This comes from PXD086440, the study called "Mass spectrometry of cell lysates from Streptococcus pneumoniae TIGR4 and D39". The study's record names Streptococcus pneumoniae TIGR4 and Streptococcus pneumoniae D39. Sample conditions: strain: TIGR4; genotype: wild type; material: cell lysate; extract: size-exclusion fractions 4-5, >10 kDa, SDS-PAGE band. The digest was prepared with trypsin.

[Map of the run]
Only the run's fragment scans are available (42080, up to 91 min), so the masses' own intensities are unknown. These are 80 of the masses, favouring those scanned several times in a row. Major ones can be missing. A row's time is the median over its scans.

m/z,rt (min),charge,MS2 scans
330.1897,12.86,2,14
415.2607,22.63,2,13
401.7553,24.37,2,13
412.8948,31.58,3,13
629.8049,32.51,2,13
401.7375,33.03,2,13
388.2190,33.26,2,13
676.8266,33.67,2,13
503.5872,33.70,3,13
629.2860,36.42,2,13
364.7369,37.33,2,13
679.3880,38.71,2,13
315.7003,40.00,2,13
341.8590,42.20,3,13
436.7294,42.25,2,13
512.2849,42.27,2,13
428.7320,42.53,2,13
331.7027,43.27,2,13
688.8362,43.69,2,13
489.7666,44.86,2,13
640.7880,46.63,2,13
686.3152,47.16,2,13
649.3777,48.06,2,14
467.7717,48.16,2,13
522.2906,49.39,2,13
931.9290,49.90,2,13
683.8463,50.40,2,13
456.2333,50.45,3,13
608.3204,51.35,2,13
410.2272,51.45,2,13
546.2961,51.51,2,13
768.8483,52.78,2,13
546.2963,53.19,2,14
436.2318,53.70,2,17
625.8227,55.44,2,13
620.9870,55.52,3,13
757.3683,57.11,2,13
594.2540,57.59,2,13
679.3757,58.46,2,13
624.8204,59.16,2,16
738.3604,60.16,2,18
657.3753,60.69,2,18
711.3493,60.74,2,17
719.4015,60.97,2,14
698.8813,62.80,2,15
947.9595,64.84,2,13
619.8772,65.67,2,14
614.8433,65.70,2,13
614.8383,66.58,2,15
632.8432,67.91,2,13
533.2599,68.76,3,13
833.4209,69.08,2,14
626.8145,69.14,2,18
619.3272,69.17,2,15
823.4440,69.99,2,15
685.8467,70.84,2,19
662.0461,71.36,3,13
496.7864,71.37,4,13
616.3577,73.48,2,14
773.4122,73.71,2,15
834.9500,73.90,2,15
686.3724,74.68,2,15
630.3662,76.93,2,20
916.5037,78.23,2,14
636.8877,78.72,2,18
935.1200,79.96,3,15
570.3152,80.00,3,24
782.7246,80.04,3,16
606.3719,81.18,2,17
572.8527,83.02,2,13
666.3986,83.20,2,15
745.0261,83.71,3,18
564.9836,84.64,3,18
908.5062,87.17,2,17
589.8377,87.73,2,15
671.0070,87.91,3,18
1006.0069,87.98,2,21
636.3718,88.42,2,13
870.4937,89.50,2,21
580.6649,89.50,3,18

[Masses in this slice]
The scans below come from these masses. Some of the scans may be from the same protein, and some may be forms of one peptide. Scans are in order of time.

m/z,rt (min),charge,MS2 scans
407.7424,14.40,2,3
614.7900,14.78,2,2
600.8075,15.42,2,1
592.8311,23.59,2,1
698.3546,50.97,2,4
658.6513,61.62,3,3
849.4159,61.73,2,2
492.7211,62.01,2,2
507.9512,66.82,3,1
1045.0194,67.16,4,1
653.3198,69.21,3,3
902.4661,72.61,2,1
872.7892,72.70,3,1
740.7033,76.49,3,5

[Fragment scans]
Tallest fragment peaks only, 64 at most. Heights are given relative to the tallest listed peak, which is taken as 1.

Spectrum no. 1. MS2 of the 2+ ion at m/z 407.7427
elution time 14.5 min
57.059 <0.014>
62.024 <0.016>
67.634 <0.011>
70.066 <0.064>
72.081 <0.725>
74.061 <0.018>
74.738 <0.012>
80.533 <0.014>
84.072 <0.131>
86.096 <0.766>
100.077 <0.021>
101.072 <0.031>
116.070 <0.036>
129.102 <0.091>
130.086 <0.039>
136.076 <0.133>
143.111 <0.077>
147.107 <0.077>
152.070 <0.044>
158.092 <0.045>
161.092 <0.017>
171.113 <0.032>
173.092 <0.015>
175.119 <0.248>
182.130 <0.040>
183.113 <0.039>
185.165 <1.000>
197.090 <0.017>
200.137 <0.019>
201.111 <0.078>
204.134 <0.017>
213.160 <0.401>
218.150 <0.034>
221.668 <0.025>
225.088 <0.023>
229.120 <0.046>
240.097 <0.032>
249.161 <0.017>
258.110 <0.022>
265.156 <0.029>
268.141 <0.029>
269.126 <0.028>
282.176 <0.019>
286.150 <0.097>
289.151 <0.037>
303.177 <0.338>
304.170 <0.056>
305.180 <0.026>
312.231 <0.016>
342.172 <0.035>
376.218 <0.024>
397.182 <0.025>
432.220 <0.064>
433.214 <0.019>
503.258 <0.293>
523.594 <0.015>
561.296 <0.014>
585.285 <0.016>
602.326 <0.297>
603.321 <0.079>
Peptide call: VLVAEQR
Chance of being right: 99%
Other contenders: n/a
Fragment matches:
57.059 <0.014> (none)
62.024 <0.016> (none)
67.634 <0.011> (none)
70.066 <0.064> (none)
72.081 <0.725> (imm V)
74.061 <0.018> (none)
74.738 <0.012> (none)
80.533 <0.014> (none)
84.072 <0.131> (none)
86.096 <0.766> (imm L/I)
100.077 <0.021> (none)
101.072 <0.031> (imm Q)
116.070 <0.036> (none)
129.102 <0.091> (none)
130.086 <0.039> (none)
136.076 <0.133> (none)
143.111 <0.077> (none)
147.107 <0.077> (none)
152.070 <0.044> (none)
158.092 <0.045> (y1-NH3+)
161.092 <0.017> (none)
171.113 <0.032> (int VA)
173.092 <0.015> (none)
175.119 <0.248> (y1+)
182.130 <0.040> (none)
183.113 <0.039> (none)
185.165 <1.000> (a2+)
197.090 <0.017> (none)
200.137 <0.019> (none)
201.111 <0.078> (none)
204.134 <0.017> (none)
213.160 <0.401> (b2+)
218.150 <0.034> (none)
221.668 <0.025> (none)
225.088 <0.023> (none)
229.120 <0.046> (none)
240.097 <0.032> (int EQ-H2O)
249.161 <0.017> (none)
258.110 <0.022> (int EQ)
265.156 <0.029> (none)
268.141 <0.029> (none)
269.126 <0.028> (none)
282.176 <0.019> (none)
286.150 <0.097> (y2-NH3+)
289.151 <0.037> (none)
303.177 <0.338> (y2+)
304.170 <0.056> (none)
305.180 <0.026> (none)
312.231 <0.016> (b3+)
342.172 <0.035> (none)
376.218 <0.024> (none)
397.182 <0.025> (none)
432.220 <0.064> (y3+)
433.214 <0.019> (none)
503.258 <0.293> (y4+)
523.594 <0.015> (none)
561.296 <0.014> (none)
585.285 <0.016> (none)
602.326 <0.297> (y5+)
603.321 <0.079> (none)

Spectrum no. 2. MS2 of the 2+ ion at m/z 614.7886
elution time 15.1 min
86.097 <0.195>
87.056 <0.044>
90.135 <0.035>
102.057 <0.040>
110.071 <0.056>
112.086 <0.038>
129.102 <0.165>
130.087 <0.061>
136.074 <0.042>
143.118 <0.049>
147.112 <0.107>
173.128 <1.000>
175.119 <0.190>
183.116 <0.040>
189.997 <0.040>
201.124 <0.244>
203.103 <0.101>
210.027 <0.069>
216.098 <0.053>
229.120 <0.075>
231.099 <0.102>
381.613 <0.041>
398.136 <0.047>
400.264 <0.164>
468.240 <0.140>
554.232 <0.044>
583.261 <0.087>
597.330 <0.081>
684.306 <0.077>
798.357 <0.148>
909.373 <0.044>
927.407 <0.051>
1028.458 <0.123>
Peptide call: SITENTDGTYK
Chance of being right: 99%
Other contenders: n/a
Fragment matches:
86.097 <0.195> (imm L/I)
87.056 <0.044> (imm N)
90.135 <0.035> (none)
102.057 <0.040> (none)
110.071 <0.056> (none)
112.086 <0.038> (none)
129.102 <0.165> (y1-H2O+)
130.087 <0.061> (y1-NH3+)
136.074 <0.042> (imm Y)
143.118 <0.049> (none)
147.112 <0.107> (y1+)
173.128 <1.000> (a2+)
175.119 <0.190> (none)
183.116 <0.040> (b2-H2O+)
189.997 <0.040> (none)
201.124 <0.244> (b2+)
203.103 <0.101> (none)
210.027 <0.069> (none)
216.098 <0.053> (int NT)
229.120 <0.075> (none)
231.099 <0.102> (none)
381.613 <0.041> (none)
398.136 <0.047> (none)
400.264 <0.164> (none)
468.240 <0.140> (y4+)
554.232 <0.044> (none)
583.261 <0.087> (y5+)
597.330 <0.081> (none)
684.306 <0.077> (y6+)
798.357 <0.148> (y7+)
909.373 <0.044> (y8-H2O+)
927.407 <0.051> (y8+)
1028.458 <0.123> (y9+)

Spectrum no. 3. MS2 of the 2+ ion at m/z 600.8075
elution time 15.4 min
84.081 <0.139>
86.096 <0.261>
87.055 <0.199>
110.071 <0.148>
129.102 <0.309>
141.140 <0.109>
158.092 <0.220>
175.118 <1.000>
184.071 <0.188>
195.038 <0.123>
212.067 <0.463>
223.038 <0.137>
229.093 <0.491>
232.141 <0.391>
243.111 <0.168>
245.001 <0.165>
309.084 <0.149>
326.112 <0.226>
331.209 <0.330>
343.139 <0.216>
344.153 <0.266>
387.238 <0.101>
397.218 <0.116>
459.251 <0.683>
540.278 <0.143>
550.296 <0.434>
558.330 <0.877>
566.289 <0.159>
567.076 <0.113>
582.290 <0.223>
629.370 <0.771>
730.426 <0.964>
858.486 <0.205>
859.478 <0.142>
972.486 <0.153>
Peptide call: NNNQTAGGIVGR
Chance of being right: 99%
Other contenders: n/a
Fragment matches:
84.081 <0.139> (none)
86.096 <0.261> (imm L/I)
87.055 <0.199> (a1+)
110.071 <0.148> (none)
129.102 <0.309> (none)
141.140 <0.109> (none)
158.092 <0.220> (y1-NH3+)
175.118 <1.000> (y1+)
184.071 <0.188> (none)
195.038 <0.123> (none)
212.067 <0.463> (b2-NH3+)
223.038 <0.137> (none)
229.093 <0.491> (b2+)
232.141 <0.391> (y2+)
243.111 <0.168> (int NQ)
245.001 <0.165> (none)
309.084 <0.149> (none)
326.112 <0.226> (b3-NH3+)
331.209 <0.330> (y3+)
343.139 <0.216> (b3+)
344.153 <0.266> (none)
387.238 <0.101> (none)
397.218 <0.116> (none)
459.251 <0.683> (none)
540.278 <0.143> (none)
550.296 <0.434> (none)
558.330 <0.877> (y6+)
566.289 <0.159> (none)
567.076 <0.113> (none)
582.290 <0.223> (none)
629.370 <0.771> (y7+)
730.426 <0.964> (y8+)
858.486 <0.205> (y9+)
859.478 <0.142> (none)
972.486 <0.153> (none)

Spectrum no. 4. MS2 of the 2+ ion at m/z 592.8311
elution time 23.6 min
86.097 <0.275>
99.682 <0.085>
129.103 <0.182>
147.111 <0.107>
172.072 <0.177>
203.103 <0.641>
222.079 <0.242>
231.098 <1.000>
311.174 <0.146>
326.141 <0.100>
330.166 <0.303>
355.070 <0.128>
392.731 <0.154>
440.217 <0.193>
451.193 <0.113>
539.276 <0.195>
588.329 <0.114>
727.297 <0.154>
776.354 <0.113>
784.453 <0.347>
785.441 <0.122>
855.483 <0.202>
Peptide call: TEVAPVNEVVK
Chance of being right: 99%
Other contenders: n/a
Fragment matches:
86.097 <0.275> (none)
99.682 <0.085> (none)
129.103 <0.182> (y1-H2O+)
147.111 <0.107> (y1+)
172.072 <0.177> (none)
203.103 <0.641> (a2+)
222.079 <0.242> (none)
231.098 <1.000> (b2+)
311.174 <0.146> (none)
326.141 <0.100> (none)
330.166 <0.303> (b3+)
355.070 <0.128> (none)
392.731 <0.154> (y7++)
440.217 <0.193> (none)
451.193 <0.113> (none)
539.276 <0.195> (none)
588.329 <0.114> (y5+)
727.297 <0.154> (none)
776.354 <0.113> (none)
784.453 <0.347> (y7+)
785.441 <0.122> (none)
855.483 <0.202> (y8+)

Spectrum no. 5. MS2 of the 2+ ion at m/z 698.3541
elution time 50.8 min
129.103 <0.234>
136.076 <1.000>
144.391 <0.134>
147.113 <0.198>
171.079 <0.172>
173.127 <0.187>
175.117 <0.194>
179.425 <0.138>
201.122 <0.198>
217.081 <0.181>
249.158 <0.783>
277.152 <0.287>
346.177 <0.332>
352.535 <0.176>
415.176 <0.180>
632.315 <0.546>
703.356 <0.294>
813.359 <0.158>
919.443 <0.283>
Peptide call: YLSLSEAPTDTAK
Chance of being right: 90%
Other contenders: n/a
Fragment matches:
129.103 <0.234> (y1-H2O+)
136.076 <1.000> (imm Y)
144.391 <0.134> (none)
147.113 <0.198> (y1+)
171.079 <0.172> (none)
173.127 <0.187> (none)
175.117 <0.194> (none)
179.425 <0.138> (none)
201.122 <0.198> (y2-NH3+)
217.081 <0.181> (int SE)
249.158 <0.783> (a2+)
277.152 <0.287> (b2+)
346.177 <0.332> (b3-H2O+)
352.535 <0.176> (none)
415.176 <0.180> (int PTDT)
632.315 <0.546> (y6+)
703.356 <0.294> (y7+)
813.359 <0.158> (none)
919.443 <0.283> (y9+)

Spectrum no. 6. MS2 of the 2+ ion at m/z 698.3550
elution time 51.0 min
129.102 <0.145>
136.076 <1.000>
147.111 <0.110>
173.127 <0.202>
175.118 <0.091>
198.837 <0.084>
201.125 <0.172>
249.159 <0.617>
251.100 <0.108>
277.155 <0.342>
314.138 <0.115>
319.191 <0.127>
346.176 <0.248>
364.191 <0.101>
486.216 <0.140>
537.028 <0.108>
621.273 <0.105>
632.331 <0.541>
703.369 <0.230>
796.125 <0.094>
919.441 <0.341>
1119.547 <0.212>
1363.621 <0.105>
Same precursor as scan 5 and at about the same time. The peaks in common include scan 5's b2+, y1+, y7+ and y9+.
Peptide call: YLSLSEAPTDTAK
Chance of being right: 99%
Other contenders: n/a
Fragment matches:
129.102 <0.145> (y1-H2O+)
136.076 <1.000> (imm Y)
147.111 <0.110> (y1+)
173.127 <0.202> (none)
175.118 <0.091> (none)
198.837 <0.084> (none)
201.125 <0.172> (y2-NH3+)
249.159 <0.617> (a2+)
251.100 <0.108> (none)
277.155 <0.342> (b2+)
314.138 <0.115> (int PTD)
319.191 <0.127> (none)
346.176 <0.248> (b3-H2O+)
364.191 <0.101> (b3+)
486.216 <0.140> (none)
537.028 <0.108> (none)
621.273 <0.105> (none)
632.331 <0.541> (y6+)
703.369 <0.230> (y7+)
796.125 <0.094> (none)
919.441 <0.341> (y9+)
1119.547 <0.212> (y11+)
1363.621 <0.105> (none)

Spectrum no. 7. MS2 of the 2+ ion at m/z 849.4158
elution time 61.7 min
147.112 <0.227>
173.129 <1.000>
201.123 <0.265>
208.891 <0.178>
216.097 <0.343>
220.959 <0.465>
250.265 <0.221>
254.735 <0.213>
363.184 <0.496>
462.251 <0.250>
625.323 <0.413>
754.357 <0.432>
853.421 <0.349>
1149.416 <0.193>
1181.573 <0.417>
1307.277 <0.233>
Peptide call: SINTTGDGVVEYVSEK
Chance of being right: 99%
Other contenders: n/a
Fragment matches:
147.112 <0.227> (y1+)
173.129 <1.000> (a2+)
201.123 <0.265> (b2+)
208.891 <0.178> (none)
216.097 <0.343> (int NT)
220.959 <0.465> (none)
250.265 <0.221> (none)
254.735 <0.213> (none)
363.184 <0.496> (y3+)
462.251 <0.250> (y4+)
625.323 <0.413> (y5+)
754.357 <0.432> (y6+)
853.421 <0.349> (y7+)
1149.416 <0.193> (none)
1181.573 <0.417> (y11+)
1307.277 <0.233> (none)

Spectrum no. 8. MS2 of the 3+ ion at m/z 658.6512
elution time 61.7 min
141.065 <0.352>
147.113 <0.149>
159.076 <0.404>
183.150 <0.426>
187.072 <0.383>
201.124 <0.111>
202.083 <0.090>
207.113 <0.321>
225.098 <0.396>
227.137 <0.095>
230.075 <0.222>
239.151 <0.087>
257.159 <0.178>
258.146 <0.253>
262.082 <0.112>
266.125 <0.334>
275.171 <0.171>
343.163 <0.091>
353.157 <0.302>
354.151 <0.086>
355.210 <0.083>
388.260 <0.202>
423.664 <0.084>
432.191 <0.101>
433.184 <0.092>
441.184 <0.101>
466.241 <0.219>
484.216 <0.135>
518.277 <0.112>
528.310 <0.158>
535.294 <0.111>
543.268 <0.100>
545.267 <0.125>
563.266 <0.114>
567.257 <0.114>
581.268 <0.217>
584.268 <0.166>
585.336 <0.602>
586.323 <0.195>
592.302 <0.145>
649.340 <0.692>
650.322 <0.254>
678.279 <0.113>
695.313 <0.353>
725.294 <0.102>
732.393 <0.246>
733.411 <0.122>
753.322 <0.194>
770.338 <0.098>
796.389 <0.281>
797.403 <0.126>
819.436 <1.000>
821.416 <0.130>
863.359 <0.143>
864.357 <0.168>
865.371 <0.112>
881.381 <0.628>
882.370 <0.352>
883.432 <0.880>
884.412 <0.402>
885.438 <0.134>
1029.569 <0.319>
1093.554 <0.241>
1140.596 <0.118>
Peptide call: GENDLSHQPISFGGM[Oxidation]LQK
Chance of being right: 98%
Other contenders: n/a
Fragment matches:
141.065 <0.352> (none)
147.113 <0.149> (y1+)
159.076 <0.404> (a2+)
183.150 <0.426> (none)
187.072 <0.383> (b2+)
201.124 <0.111> (none)
202.083 <0.090> (none)
207.113 <0.321> (none)
225.098 <0.396> (none)
227.137 <0.095> (none)
230.075 <0.222> (none)
239.151 <0.087> (none)
257.159 <0.178> (none)
258.146 <0.253> (y2-NH3+)
262.082 <0.112> (none)
266.125 <0.334> (none)
275.171 <0.171> (y2+)
343.163 <0.091> (int NDL)
353.157 <0.302> (int SHQ)
354.151 <0.086> (none)
355.210 <0.083> (none)
388.260 <0.202> (y3+)
423.664 <0.084> (none)
432.191 <0.101> (b8-H2O++)
433.184 <0.092> (none)
441.184 <0.101> (b8++)
466.241 <0.219> (int LSHQ)
484.216 <0.135> (none)
518.277 <0.112> (none)
528.310 <0.158> (none)
535.294 <0.111> (y4+)
543.268 <0.100> (none)
545.267 <0.125> (none)
563.266 <0.114> (none)
567.257 <0.114> (none)
581.268 <0.217> (b11-NH3++)
584.268 <0.166> (none)
585.336 <0.602> (y6-CH4SO+)
586.323 <0.195> (none)
592.302 <0.145> (y5+)
649.340 <0.692> (y6+)
650.322 <0.254> (none)
678.279 <0.113> (none)
695.313 <0.353> (none)
725.294 <0.102> (none)
732.393 <0.246> (none)
733.411 <0.122> (none)
753.322 <0.194> (b7+)
770.338 <0.098> (none)
796.389 <0.281> (y7+)
797.403 <0.126> (none)
819.436 <1.000> (y8-CH4SO+)
821.416 <0.130> (none)
863.359 <0.143> (b8-H2O+)
864.357 <0.168> (b8-NH3+)
865.371 <0.112> (none)
881.381 <0.628> (b8+)
882.370 <0.352> (none)
883.432 <0.880> (y8+)
884.412 <0.402> (none)
885.438 <0.134> (y16-H2O++)
1029.569 <0.319> (y10-CH4SO+)
1093.554 <0.241> (y10+)
1140.596 <0.118> (none)

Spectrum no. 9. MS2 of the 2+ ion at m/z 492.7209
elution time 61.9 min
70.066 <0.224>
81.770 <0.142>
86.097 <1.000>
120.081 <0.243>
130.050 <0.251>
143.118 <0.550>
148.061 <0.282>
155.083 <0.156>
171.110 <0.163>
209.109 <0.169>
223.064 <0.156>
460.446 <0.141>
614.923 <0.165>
Peptide call: GLIGSM[Oxidation]FDE
Chance of being right: 90%
Other contenders: n/a
Fragment matches:
70.066 <0.224> (none)
81.770 <0.142> (none)
86.097 <1.000> (imm L/I)
120.081 <0.243> (imm F)
130.050 <0.251> (y1-H2O+)
143.118 <0.550> (a2+)
148.061 <0.282> (y1+)
155.083 <0.156> (none)
171.110 <0.163> (b2+)
209.109 <0.169> (none)
223.064 <0.156> (none)
460.446 <0.141> (none)
614.923 <0.165> (none)

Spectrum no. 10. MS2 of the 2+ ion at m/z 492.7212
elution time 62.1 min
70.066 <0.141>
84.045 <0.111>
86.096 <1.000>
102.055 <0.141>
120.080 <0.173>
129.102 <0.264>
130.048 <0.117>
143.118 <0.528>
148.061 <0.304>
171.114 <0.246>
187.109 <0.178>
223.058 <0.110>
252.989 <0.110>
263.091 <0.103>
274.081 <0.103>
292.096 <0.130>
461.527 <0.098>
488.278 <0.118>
Peptide call: GLIGSM[Oxidation]FDE
Chance of being right: 90%
Other contenders: n/a
Fragment matches:
70.066 <0.141> (none)
84.045 <0.111> (imm E-H2O)
86.096 <1.000> (imm L/I)
102.055 <0.141> (imm E)
120.080 <0.173> (imm F)
129.102 <0.264> (none)
130.048 <0.117> (y1-H2O+)
143.118 <0.528> (a2+)
148.061 <0.304> (y1+)
171.114 <0.246> (b2+)
187.109 <0.178> (none)
223.058 <0.110> (none)
252.989 <0.110> (none)
263.091 <0.103> (y2+)
274.081 <0.103> (none)
292.096 <0.130> (int GSM[Oxidation])
461.527 <0.098> (none)
488.278 <0.118> (none)

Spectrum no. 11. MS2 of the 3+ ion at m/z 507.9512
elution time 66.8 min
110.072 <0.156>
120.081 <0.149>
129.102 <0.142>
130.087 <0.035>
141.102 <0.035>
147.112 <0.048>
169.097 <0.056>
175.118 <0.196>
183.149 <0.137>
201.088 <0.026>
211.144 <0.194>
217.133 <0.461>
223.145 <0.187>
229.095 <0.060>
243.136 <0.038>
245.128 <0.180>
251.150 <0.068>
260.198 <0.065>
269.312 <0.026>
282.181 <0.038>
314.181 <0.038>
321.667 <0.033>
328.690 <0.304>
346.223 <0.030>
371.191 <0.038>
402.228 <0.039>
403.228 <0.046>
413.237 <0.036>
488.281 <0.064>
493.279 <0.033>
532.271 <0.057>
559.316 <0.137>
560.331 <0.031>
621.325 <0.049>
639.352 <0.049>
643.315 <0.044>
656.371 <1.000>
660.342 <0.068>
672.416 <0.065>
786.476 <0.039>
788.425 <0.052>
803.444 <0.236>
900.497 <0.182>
Peptide call: HILEQIKQELDR
Chance of being right: 99%
Other contenders: n/a
Fragment matches:
110.072 <0.156> (imm H)
120.081 <0.149> (none)
129.102 <0.142> (none)
130.087 <0.035> (none)
141.102 <0.035> (none)
147.112 <0.048> (none)
169.097 <0.056> (none)
175.118 <0.196> (y1+)
183.149 <0.137> (none)
201.088 <0.026> (none)
211.144 <0.194> (none)
217.133 <0.461> (none)
223.145 <0.187> (none)
229.095 <0.060> (none)
243.136 <0.038> (none)
245.128 <0.180> (none)
251.150 <0.068> (b2+)
260.198 <0.065> (none)
269.312 <0.026> (none)
282.181 <0.038> (none)
314.181 <0.038> (none)
321.667 <0.033> (none)
328.690 <0.304> (none)
346.223 <0.030> (b3-H2O+)
371.191 <0.038> (none)
402.228 <0.039> (none)
403.228 <0.046> (y3+)
413.237 <0.036> (none)
488.281 <0.064> (none)
493.279 <0.033> (b4+)
532.271 <0.057> (y4+)
559.316 <0.137> (none)
560.331 <0.031> (none)
621.325 <0.049> (none)
639.352 <0.049> (none)
643.315 <0.044> (none)
656.371 <1.000> (none)
660.342 <0.068> (none)
672.416 <0.065> (none)
786.476 <0.039> (none)
788.425 <0.052> (y6+)
803.444 <0.236> (none)
900.497 <0.182> (none)
Likely also present: IPFPALAER, charge 2, m/z 507.29; its peaks: b2+ at 211.144, y4+ at 488.281, y5+ at 559.316, y6+ at 656.371, y7+ at 803.444, y8+ at 900.497

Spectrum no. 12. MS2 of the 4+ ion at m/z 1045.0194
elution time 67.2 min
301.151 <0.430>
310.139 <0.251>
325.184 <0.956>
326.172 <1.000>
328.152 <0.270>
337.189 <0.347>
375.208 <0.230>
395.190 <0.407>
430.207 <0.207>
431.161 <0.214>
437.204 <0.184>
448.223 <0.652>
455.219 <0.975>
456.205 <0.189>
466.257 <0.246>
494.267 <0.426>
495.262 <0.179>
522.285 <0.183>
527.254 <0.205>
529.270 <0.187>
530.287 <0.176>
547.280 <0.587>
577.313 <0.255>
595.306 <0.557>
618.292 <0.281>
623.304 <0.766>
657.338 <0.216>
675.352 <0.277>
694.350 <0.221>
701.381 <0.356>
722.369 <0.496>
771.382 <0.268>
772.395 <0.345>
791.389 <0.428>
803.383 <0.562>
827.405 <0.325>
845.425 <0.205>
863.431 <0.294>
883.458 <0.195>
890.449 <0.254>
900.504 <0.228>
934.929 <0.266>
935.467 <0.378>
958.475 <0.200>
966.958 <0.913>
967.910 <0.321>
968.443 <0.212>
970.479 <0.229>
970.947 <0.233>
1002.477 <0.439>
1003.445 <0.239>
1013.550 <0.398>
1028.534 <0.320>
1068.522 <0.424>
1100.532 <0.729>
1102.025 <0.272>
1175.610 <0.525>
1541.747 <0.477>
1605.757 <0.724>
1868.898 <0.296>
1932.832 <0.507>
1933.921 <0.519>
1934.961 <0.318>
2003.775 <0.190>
Peptide call: TAQFVQSTPVQPAPAPEVEPVAPTEPM[Oxidation]ADFQQASQNKPK
Chance of being right: 90%
Other contenders: n/a
Fragment matches:
301.151 <0.430> (b3+)
310.139 <0.251> (none)
325.184 <0.956> (int PVQ)
326.172 <1.000> (int PEV)
328.152 <0.270> (none)
337.189 <0.347> (none)
375.208 <0.230> (none)
395.190 <0.407> (int PAPE)
430.207 <0.207> (b4-H2O+)
431.161 <0.214> (none)
437.204 <0.184> (none)
448.223 <0.652> (b4+)
455.219 <0.975> (none)
456.205 <0.189> (none)
466.257 <0.246> (none)
494.267 <0.426> (none)
495.262 <0.179> (none)
522.285 <0.183> (none)
527.254 <0.205> (none)
529.270 <0.187> (b5-H2O+)
530.287 <0.176> (none)
547.280 <0.587> (b5+)
577.313 <0.255> (none)
595.306 <0.557> (int PVAPTE)
618.292 <0.281> (none)
623.304 <0.766> (int PAPEVE)
657.338 <0.216> (b6-H2O+)
675.352 <0.277> (b6+)
694.350 <0.221> (none)
701.381 <0.356> (y6+)
722.369 <0.496> (none)
771.382 <0.268> (y14-CH4SO++)
772.395 <0.345> (none)
791.389 <0.428> (none)
803.383 <0.562> (y14++)
827.405 <0.325> (none)
845.425 <0.205> (b8-H2O+)
863.431 <0.294> (b8+)
883.458 <0.195> (y8-NH3+)
890.449 <0.254> (none)
900.504 <0.228> (y8+)
934.929 <0.266> (none)
935.467 <0.378> (none)
958.475 <0.200> (none)
966.958 <0.913> (y17++)
967.910 <0.321> (none)
968.443 <0.212> (none)
970.479 <0.229> (y18-CH4SO++)
970.947 <0.233> (none)
1002.477 <0.439> (y18++)
1003.445 <0.239> (none)
1013.550 <0.398> (none)
1028.534 <0.320> (y9+)
1068.522 <0.424> (none)
1100.532 <0.729> (y20++)
1102.025 <0.272> (none)
1175.610 <0.525> (y10+)
1541.747 <0.477> (none)
1605.757 <0.724> (y14+)
1868.898 <0.296> (y17-CH4SO+)
1932.832 <0.507> (none)
1933.921 <0.519> (none)
1934.961 <0.318> (none)
2003.775 <0.190> (none)

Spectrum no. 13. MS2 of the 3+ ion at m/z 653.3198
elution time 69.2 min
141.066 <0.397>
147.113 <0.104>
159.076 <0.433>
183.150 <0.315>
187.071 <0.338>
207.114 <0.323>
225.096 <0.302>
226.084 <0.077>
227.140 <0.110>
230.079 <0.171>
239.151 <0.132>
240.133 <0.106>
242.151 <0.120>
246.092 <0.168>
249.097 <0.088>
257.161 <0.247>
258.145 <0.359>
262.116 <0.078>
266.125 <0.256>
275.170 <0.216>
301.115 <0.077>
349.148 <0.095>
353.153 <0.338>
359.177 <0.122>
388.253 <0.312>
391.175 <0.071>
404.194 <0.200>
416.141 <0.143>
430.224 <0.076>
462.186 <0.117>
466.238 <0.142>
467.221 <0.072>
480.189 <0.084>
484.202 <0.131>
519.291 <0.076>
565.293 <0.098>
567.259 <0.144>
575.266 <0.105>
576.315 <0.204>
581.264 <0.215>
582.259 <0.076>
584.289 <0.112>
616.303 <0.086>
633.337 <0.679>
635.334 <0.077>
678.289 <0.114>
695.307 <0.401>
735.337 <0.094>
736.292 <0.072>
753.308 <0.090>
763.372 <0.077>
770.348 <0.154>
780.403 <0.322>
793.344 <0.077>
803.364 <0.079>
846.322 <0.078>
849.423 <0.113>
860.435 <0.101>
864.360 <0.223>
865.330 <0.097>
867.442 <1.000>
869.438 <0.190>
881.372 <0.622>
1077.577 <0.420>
Relative to scan 8, this peptide measures about 15.99 Da lighter. Shared peaks include that scan's b2+, b7+, b8+, y1+, y2+ and y3+. Moved by the same mass: scan 8's y4+ to 519.291, y5+ to 576.315, y6+ to 633.337, y7+ to 780.403, y8+ to 867.442.
Peptide call: GENDLSHQPISFGGMLQK
Chance of being right: 99%
Other contenders: n/a
Fragment matches:
141.066 <0.397> (none)
147.113 <0.104> (y1+)
159.076 <0.433> (a2+)
183.150 <0.315> (none)
187.071 <0.338> (b2+)
207.114 <0.323> (none)
225.096 <0.302> (int SH)
226.084 <0.077> (none)
227.140 <0.110> (none)
230.079 <0.171> (none)
239.151 <0.132> (none)
240.133 <0.106> (none)
242.151 <0.120> (int LQ)
246.092 <0.168> (none)
249.097 <0.088> (none)
257.161 <0.247> (y2-H2O+)
258.145 <0.359> (y2-NH3+)
262.116 <0.078> (int FGG)
266.125 <0.256> (int HQ)
275.170 <0.216> (y2+)
301.115 <0.077> (b3+)
349.148 <0.095> (int SFGG)
353.153 <0.338> (int SHQ)
359.177 <0.122> (int GGML)
388.253 <0.312> (y3+)
391.175 <0.071> (none)
404.194 <0.200> (none)
416.141 <0.143> (b4+)
430.224 <0.076> (none)
462.186 <0.117> (none)
466.238 <0.142> (int LSHQ)
467.221 <0.072> (none)
480.189 <0.084> (none)
484.202 <0.131> (none)
519.291 <0.076> (y4+)
565.293 <0.098> (none)
567.259 <0.144> (none)
575.266 <0.105> (none)
576.315 <0.204> (y5+)
581.264 <0.215> (b11-NH3++)
582.259 <0.076> (none)
584.289 <0.112> (none)
616.303 <0.086> (y6-NH3+)
633.337 <0.679> (y6+)
635.334 <0.077> (none)
678.289 <0.114> (none)
695.307 <0.401> (none)
735.337 <0.094> (none)
736.292 <0.072> (b7-NH3+)
753.308 <0.090> (b7+)
763.372 <0.077> (y7-NH3+)
770.348 <0.154> (none)
780.403 <0.322> (y7+)
793.344 <0.077> (none)
803.364 <0.079> (none)
846.322 <0.078> (none)
849.423 <0.113> (y8-H2O+)
860.435 <0.101> (none)
864.360 <0.223> (none)
865.330 <0.097> (none)
867.442 <1.000> (y8+)
869.438 <0.190> (none)
881.372 <0.622> (b8+)
1077.577 <0.420> (y10+)

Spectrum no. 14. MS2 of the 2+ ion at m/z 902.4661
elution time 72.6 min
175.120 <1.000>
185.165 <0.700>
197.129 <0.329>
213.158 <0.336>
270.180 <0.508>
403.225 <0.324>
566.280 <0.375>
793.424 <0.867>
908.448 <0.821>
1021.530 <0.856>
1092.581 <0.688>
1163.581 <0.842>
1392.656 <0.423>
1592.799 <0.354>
Peptide call: VLGAANDAALDNLYLDR
Chance of being right: 99%
Other contenders: n/a
Fragment matches:
175.120 <1.000> (y1+)
185.165 <0.700> (a2+)
197.129 <0.329> (none)
213.158 <0.336> (b2+)
270.180 <0.508> (b3+)
403.225 <0.324> (y3+)
566.280 <0.375> (none)
793.424 <0.867> (y6+)
908.448 <0.821> (y7+)
1021.530 <0.856> (y8+)
1092.581 <0.688> (y9+)
1163.581 <0.842> (none)
1392.656 <0.423> (y12+)
1592.799 <0.354> (none)

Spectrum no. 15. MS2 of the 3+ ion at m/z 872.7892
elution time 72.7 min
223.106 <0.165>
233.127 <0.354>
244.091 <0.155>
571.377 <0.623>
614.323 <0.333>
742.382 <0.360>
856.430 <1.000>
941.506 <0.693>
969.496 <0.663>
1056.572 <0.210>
Peptide call: NRTEIQNIPYTTEEIQDPTLLK
Chance of being right: 60%
Other contenders: other - 40%
Fragment matches:
223.106 <0.165> (none)
233.127 <0.354> (none)
244.091 <0.155> (int QD)
571.377 <0.623> (y5+)
614.323 <0.333> (b5+)
742.382 <0.360> (b6+)
856.430 <1.000> (b7+)
941.506 <0.693> (a8+)
969.496 <0.663> (b8+)
1056.572 <0.210> (none)

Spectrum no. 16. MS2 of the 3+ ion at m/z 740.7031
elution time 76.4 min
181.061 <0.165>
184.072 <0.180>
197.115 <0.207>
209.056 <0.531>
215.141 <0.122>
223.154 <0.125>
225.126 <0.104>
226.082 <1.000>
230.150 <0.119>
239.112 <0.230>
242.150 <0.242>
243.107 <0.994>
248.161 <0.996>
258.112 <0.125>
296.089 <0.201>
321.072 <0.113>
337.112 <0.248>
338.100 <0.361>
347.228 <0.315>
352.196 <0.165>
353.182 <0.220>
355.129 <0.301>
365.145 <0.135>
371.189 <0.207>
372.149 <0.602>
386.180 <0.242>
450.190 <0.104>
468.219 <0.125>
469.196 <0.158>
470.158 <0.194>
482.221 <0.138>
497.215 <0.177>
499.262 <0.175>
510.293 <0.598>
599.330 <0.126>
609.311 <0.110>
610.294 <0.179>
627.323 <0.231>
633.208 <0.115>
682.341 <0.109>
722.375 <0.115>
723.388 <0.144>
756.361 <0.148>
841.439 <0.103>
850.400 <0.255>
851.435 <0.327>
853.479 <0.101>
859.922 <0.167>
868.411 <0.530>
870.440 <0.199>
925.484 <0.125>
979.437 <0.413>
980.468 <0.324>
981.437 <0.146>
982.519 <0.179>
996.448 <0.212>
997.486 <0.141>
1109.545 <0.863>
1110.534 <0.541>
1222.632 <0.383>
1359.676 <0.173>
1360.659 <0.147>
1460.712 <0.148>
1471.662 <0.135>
Peptide call: NQELQFTHILQEGGDYVTK
Chance of being right: 99%
Other contenders: n/a
Fragment matches:
181.061 <0.165> (none)
184.072 <0.180> (none)
197.115 <0.207> (none)
209.056 <0.531> (none)
215.141 <0.122> (none)
223.154 <0.125> (none)
225.126 <0.104> (none)
226.082 <1.000> (b2-NH3+)
230.150 <0.119> (y2-H2O+)
239.112 <0.230> (int TH)
242.150 <0.242> (int LQ)
243.107 <0.994> (b2+)
248.161 <0.996> (y2+)
258.112 <0.125> (none)
296.089 <0.201> (none)
321.072 <0.113> (none)
337.112 <0.248> (none)
338.100 <0.361> (none)
347.228 <0.315> (y3+)
352.196 <0.165> (int THI)
353.182 <0.220> (int QEL-H2O)
355.129 <0.301> (b3-NH3+)
365.145 <0.135> (none)
371.189 <0.207> (int QEL)
372.149 <0.602> (b3+)
386.180 <0.242> (int FTH)
450.190 <0.104> (none)
468.219 <0.125> (none)
469.196 <0.158> (none)
470.158 <0.194> (none)
482.221 <0.138> (none)
497.215 <0.177> (none)
499.262 <0.175> (int FTHI)
510.293 <0.598> (y4+)
599.330 <0.126> (none)
609.311 <0.110> (none)
610.294 <0.179> (none)
627.323 <0.231> (none)
633.208 <0.115> (none)
682.341 <0.109> (y6+)
722.375 <0.115> (none)
723.388 <0.144> (none)
756.361 <0.148> (none)
841.439 <0.103> (none)
850.400 <0.255> (y8-H2O+)
851.435 <0.327> (none)
853.479 <0.101> (none)
859.922 <0.167> (y15-NH3++)
868.411 <0.530> (y8+)
870.440 <0.199> (none)
925.484 <0.125> (none)
979.437 <0.413> (y9-NH3+)
980.468 <0.324> (b8-H2O+)
981.437 <0.146> (b8-NH3+)
982.519 <0.179> (none)
996.448 <0.212> (y9+)
997.486 <0.141> (none)
1109.545 <0.863> (y10+)
1110.534 <0.541> (none)
1222.632 <0.383> (y11+)
1359.676 <0.173> (y12+)
1360.659 <0.147> (none)
1460.712 <0.148> (y13+)
1471.662 <0.135> (none)

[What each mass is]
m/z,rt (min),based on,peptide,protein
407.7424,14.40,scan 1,VLVAEQR,ftsA
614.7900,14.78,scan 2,SITENTDGTYK,zmpC
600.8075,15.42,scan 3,NNNQTAGGIVGR,zmpC
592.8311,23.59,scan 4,TEVAPVNEVVK,zmpC
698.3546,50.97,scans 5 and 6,YLSLSEAPTDTAK,zmpC
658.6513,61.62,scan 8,GENDLSHQPISFGGM[Oxidation]LQK,ftsA
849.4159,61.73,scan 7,SINTTGDGVVEYVSEK,zmpC
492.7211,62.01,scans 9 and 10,GLIGSM[Oxidation]FDE,ftsA
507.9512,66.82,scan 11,HILEQIKQELDR,ftsA
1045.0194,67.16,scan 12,TAQFVQSTPVQPAPAPEVEPVAPTEPM[Oxidation]ADFQQASQNKPK,ftsA
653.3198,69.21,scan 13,GENDLSHQPISFGGMLQK,ftsA
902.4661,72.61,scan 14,VLGAANDAALDNLYLDR,zmpC
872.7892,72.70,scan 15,NRTEIQNIPYTTEEIQDPTLLK (uncertain),"zmpC, if the peptide is right"
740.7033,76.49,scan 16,NQELQFTHILQEGGDYVTK,ftsA

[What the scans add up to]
- Scans 1, 8, 9, 10, 11, 12, 13 and 16: 6 peptides of Cell division protein FtsA (ftsA, A0A0H2ZPT5). These scans cover residues 19-25, 221-239, 300-311, 386-442 and 449-457 of its 457 residues.
- Scans 2, 3, 4, 5, 6, 7 and 14: 6 peptides of Zinc metalloprotease ZmpC (zmpC, Q97T80). These scans cover residues 481-491, 619-631, 650-660, 874-885, 1143-1159 and 1181-1196 of its 1856 residues. Scan 15 may belong here too.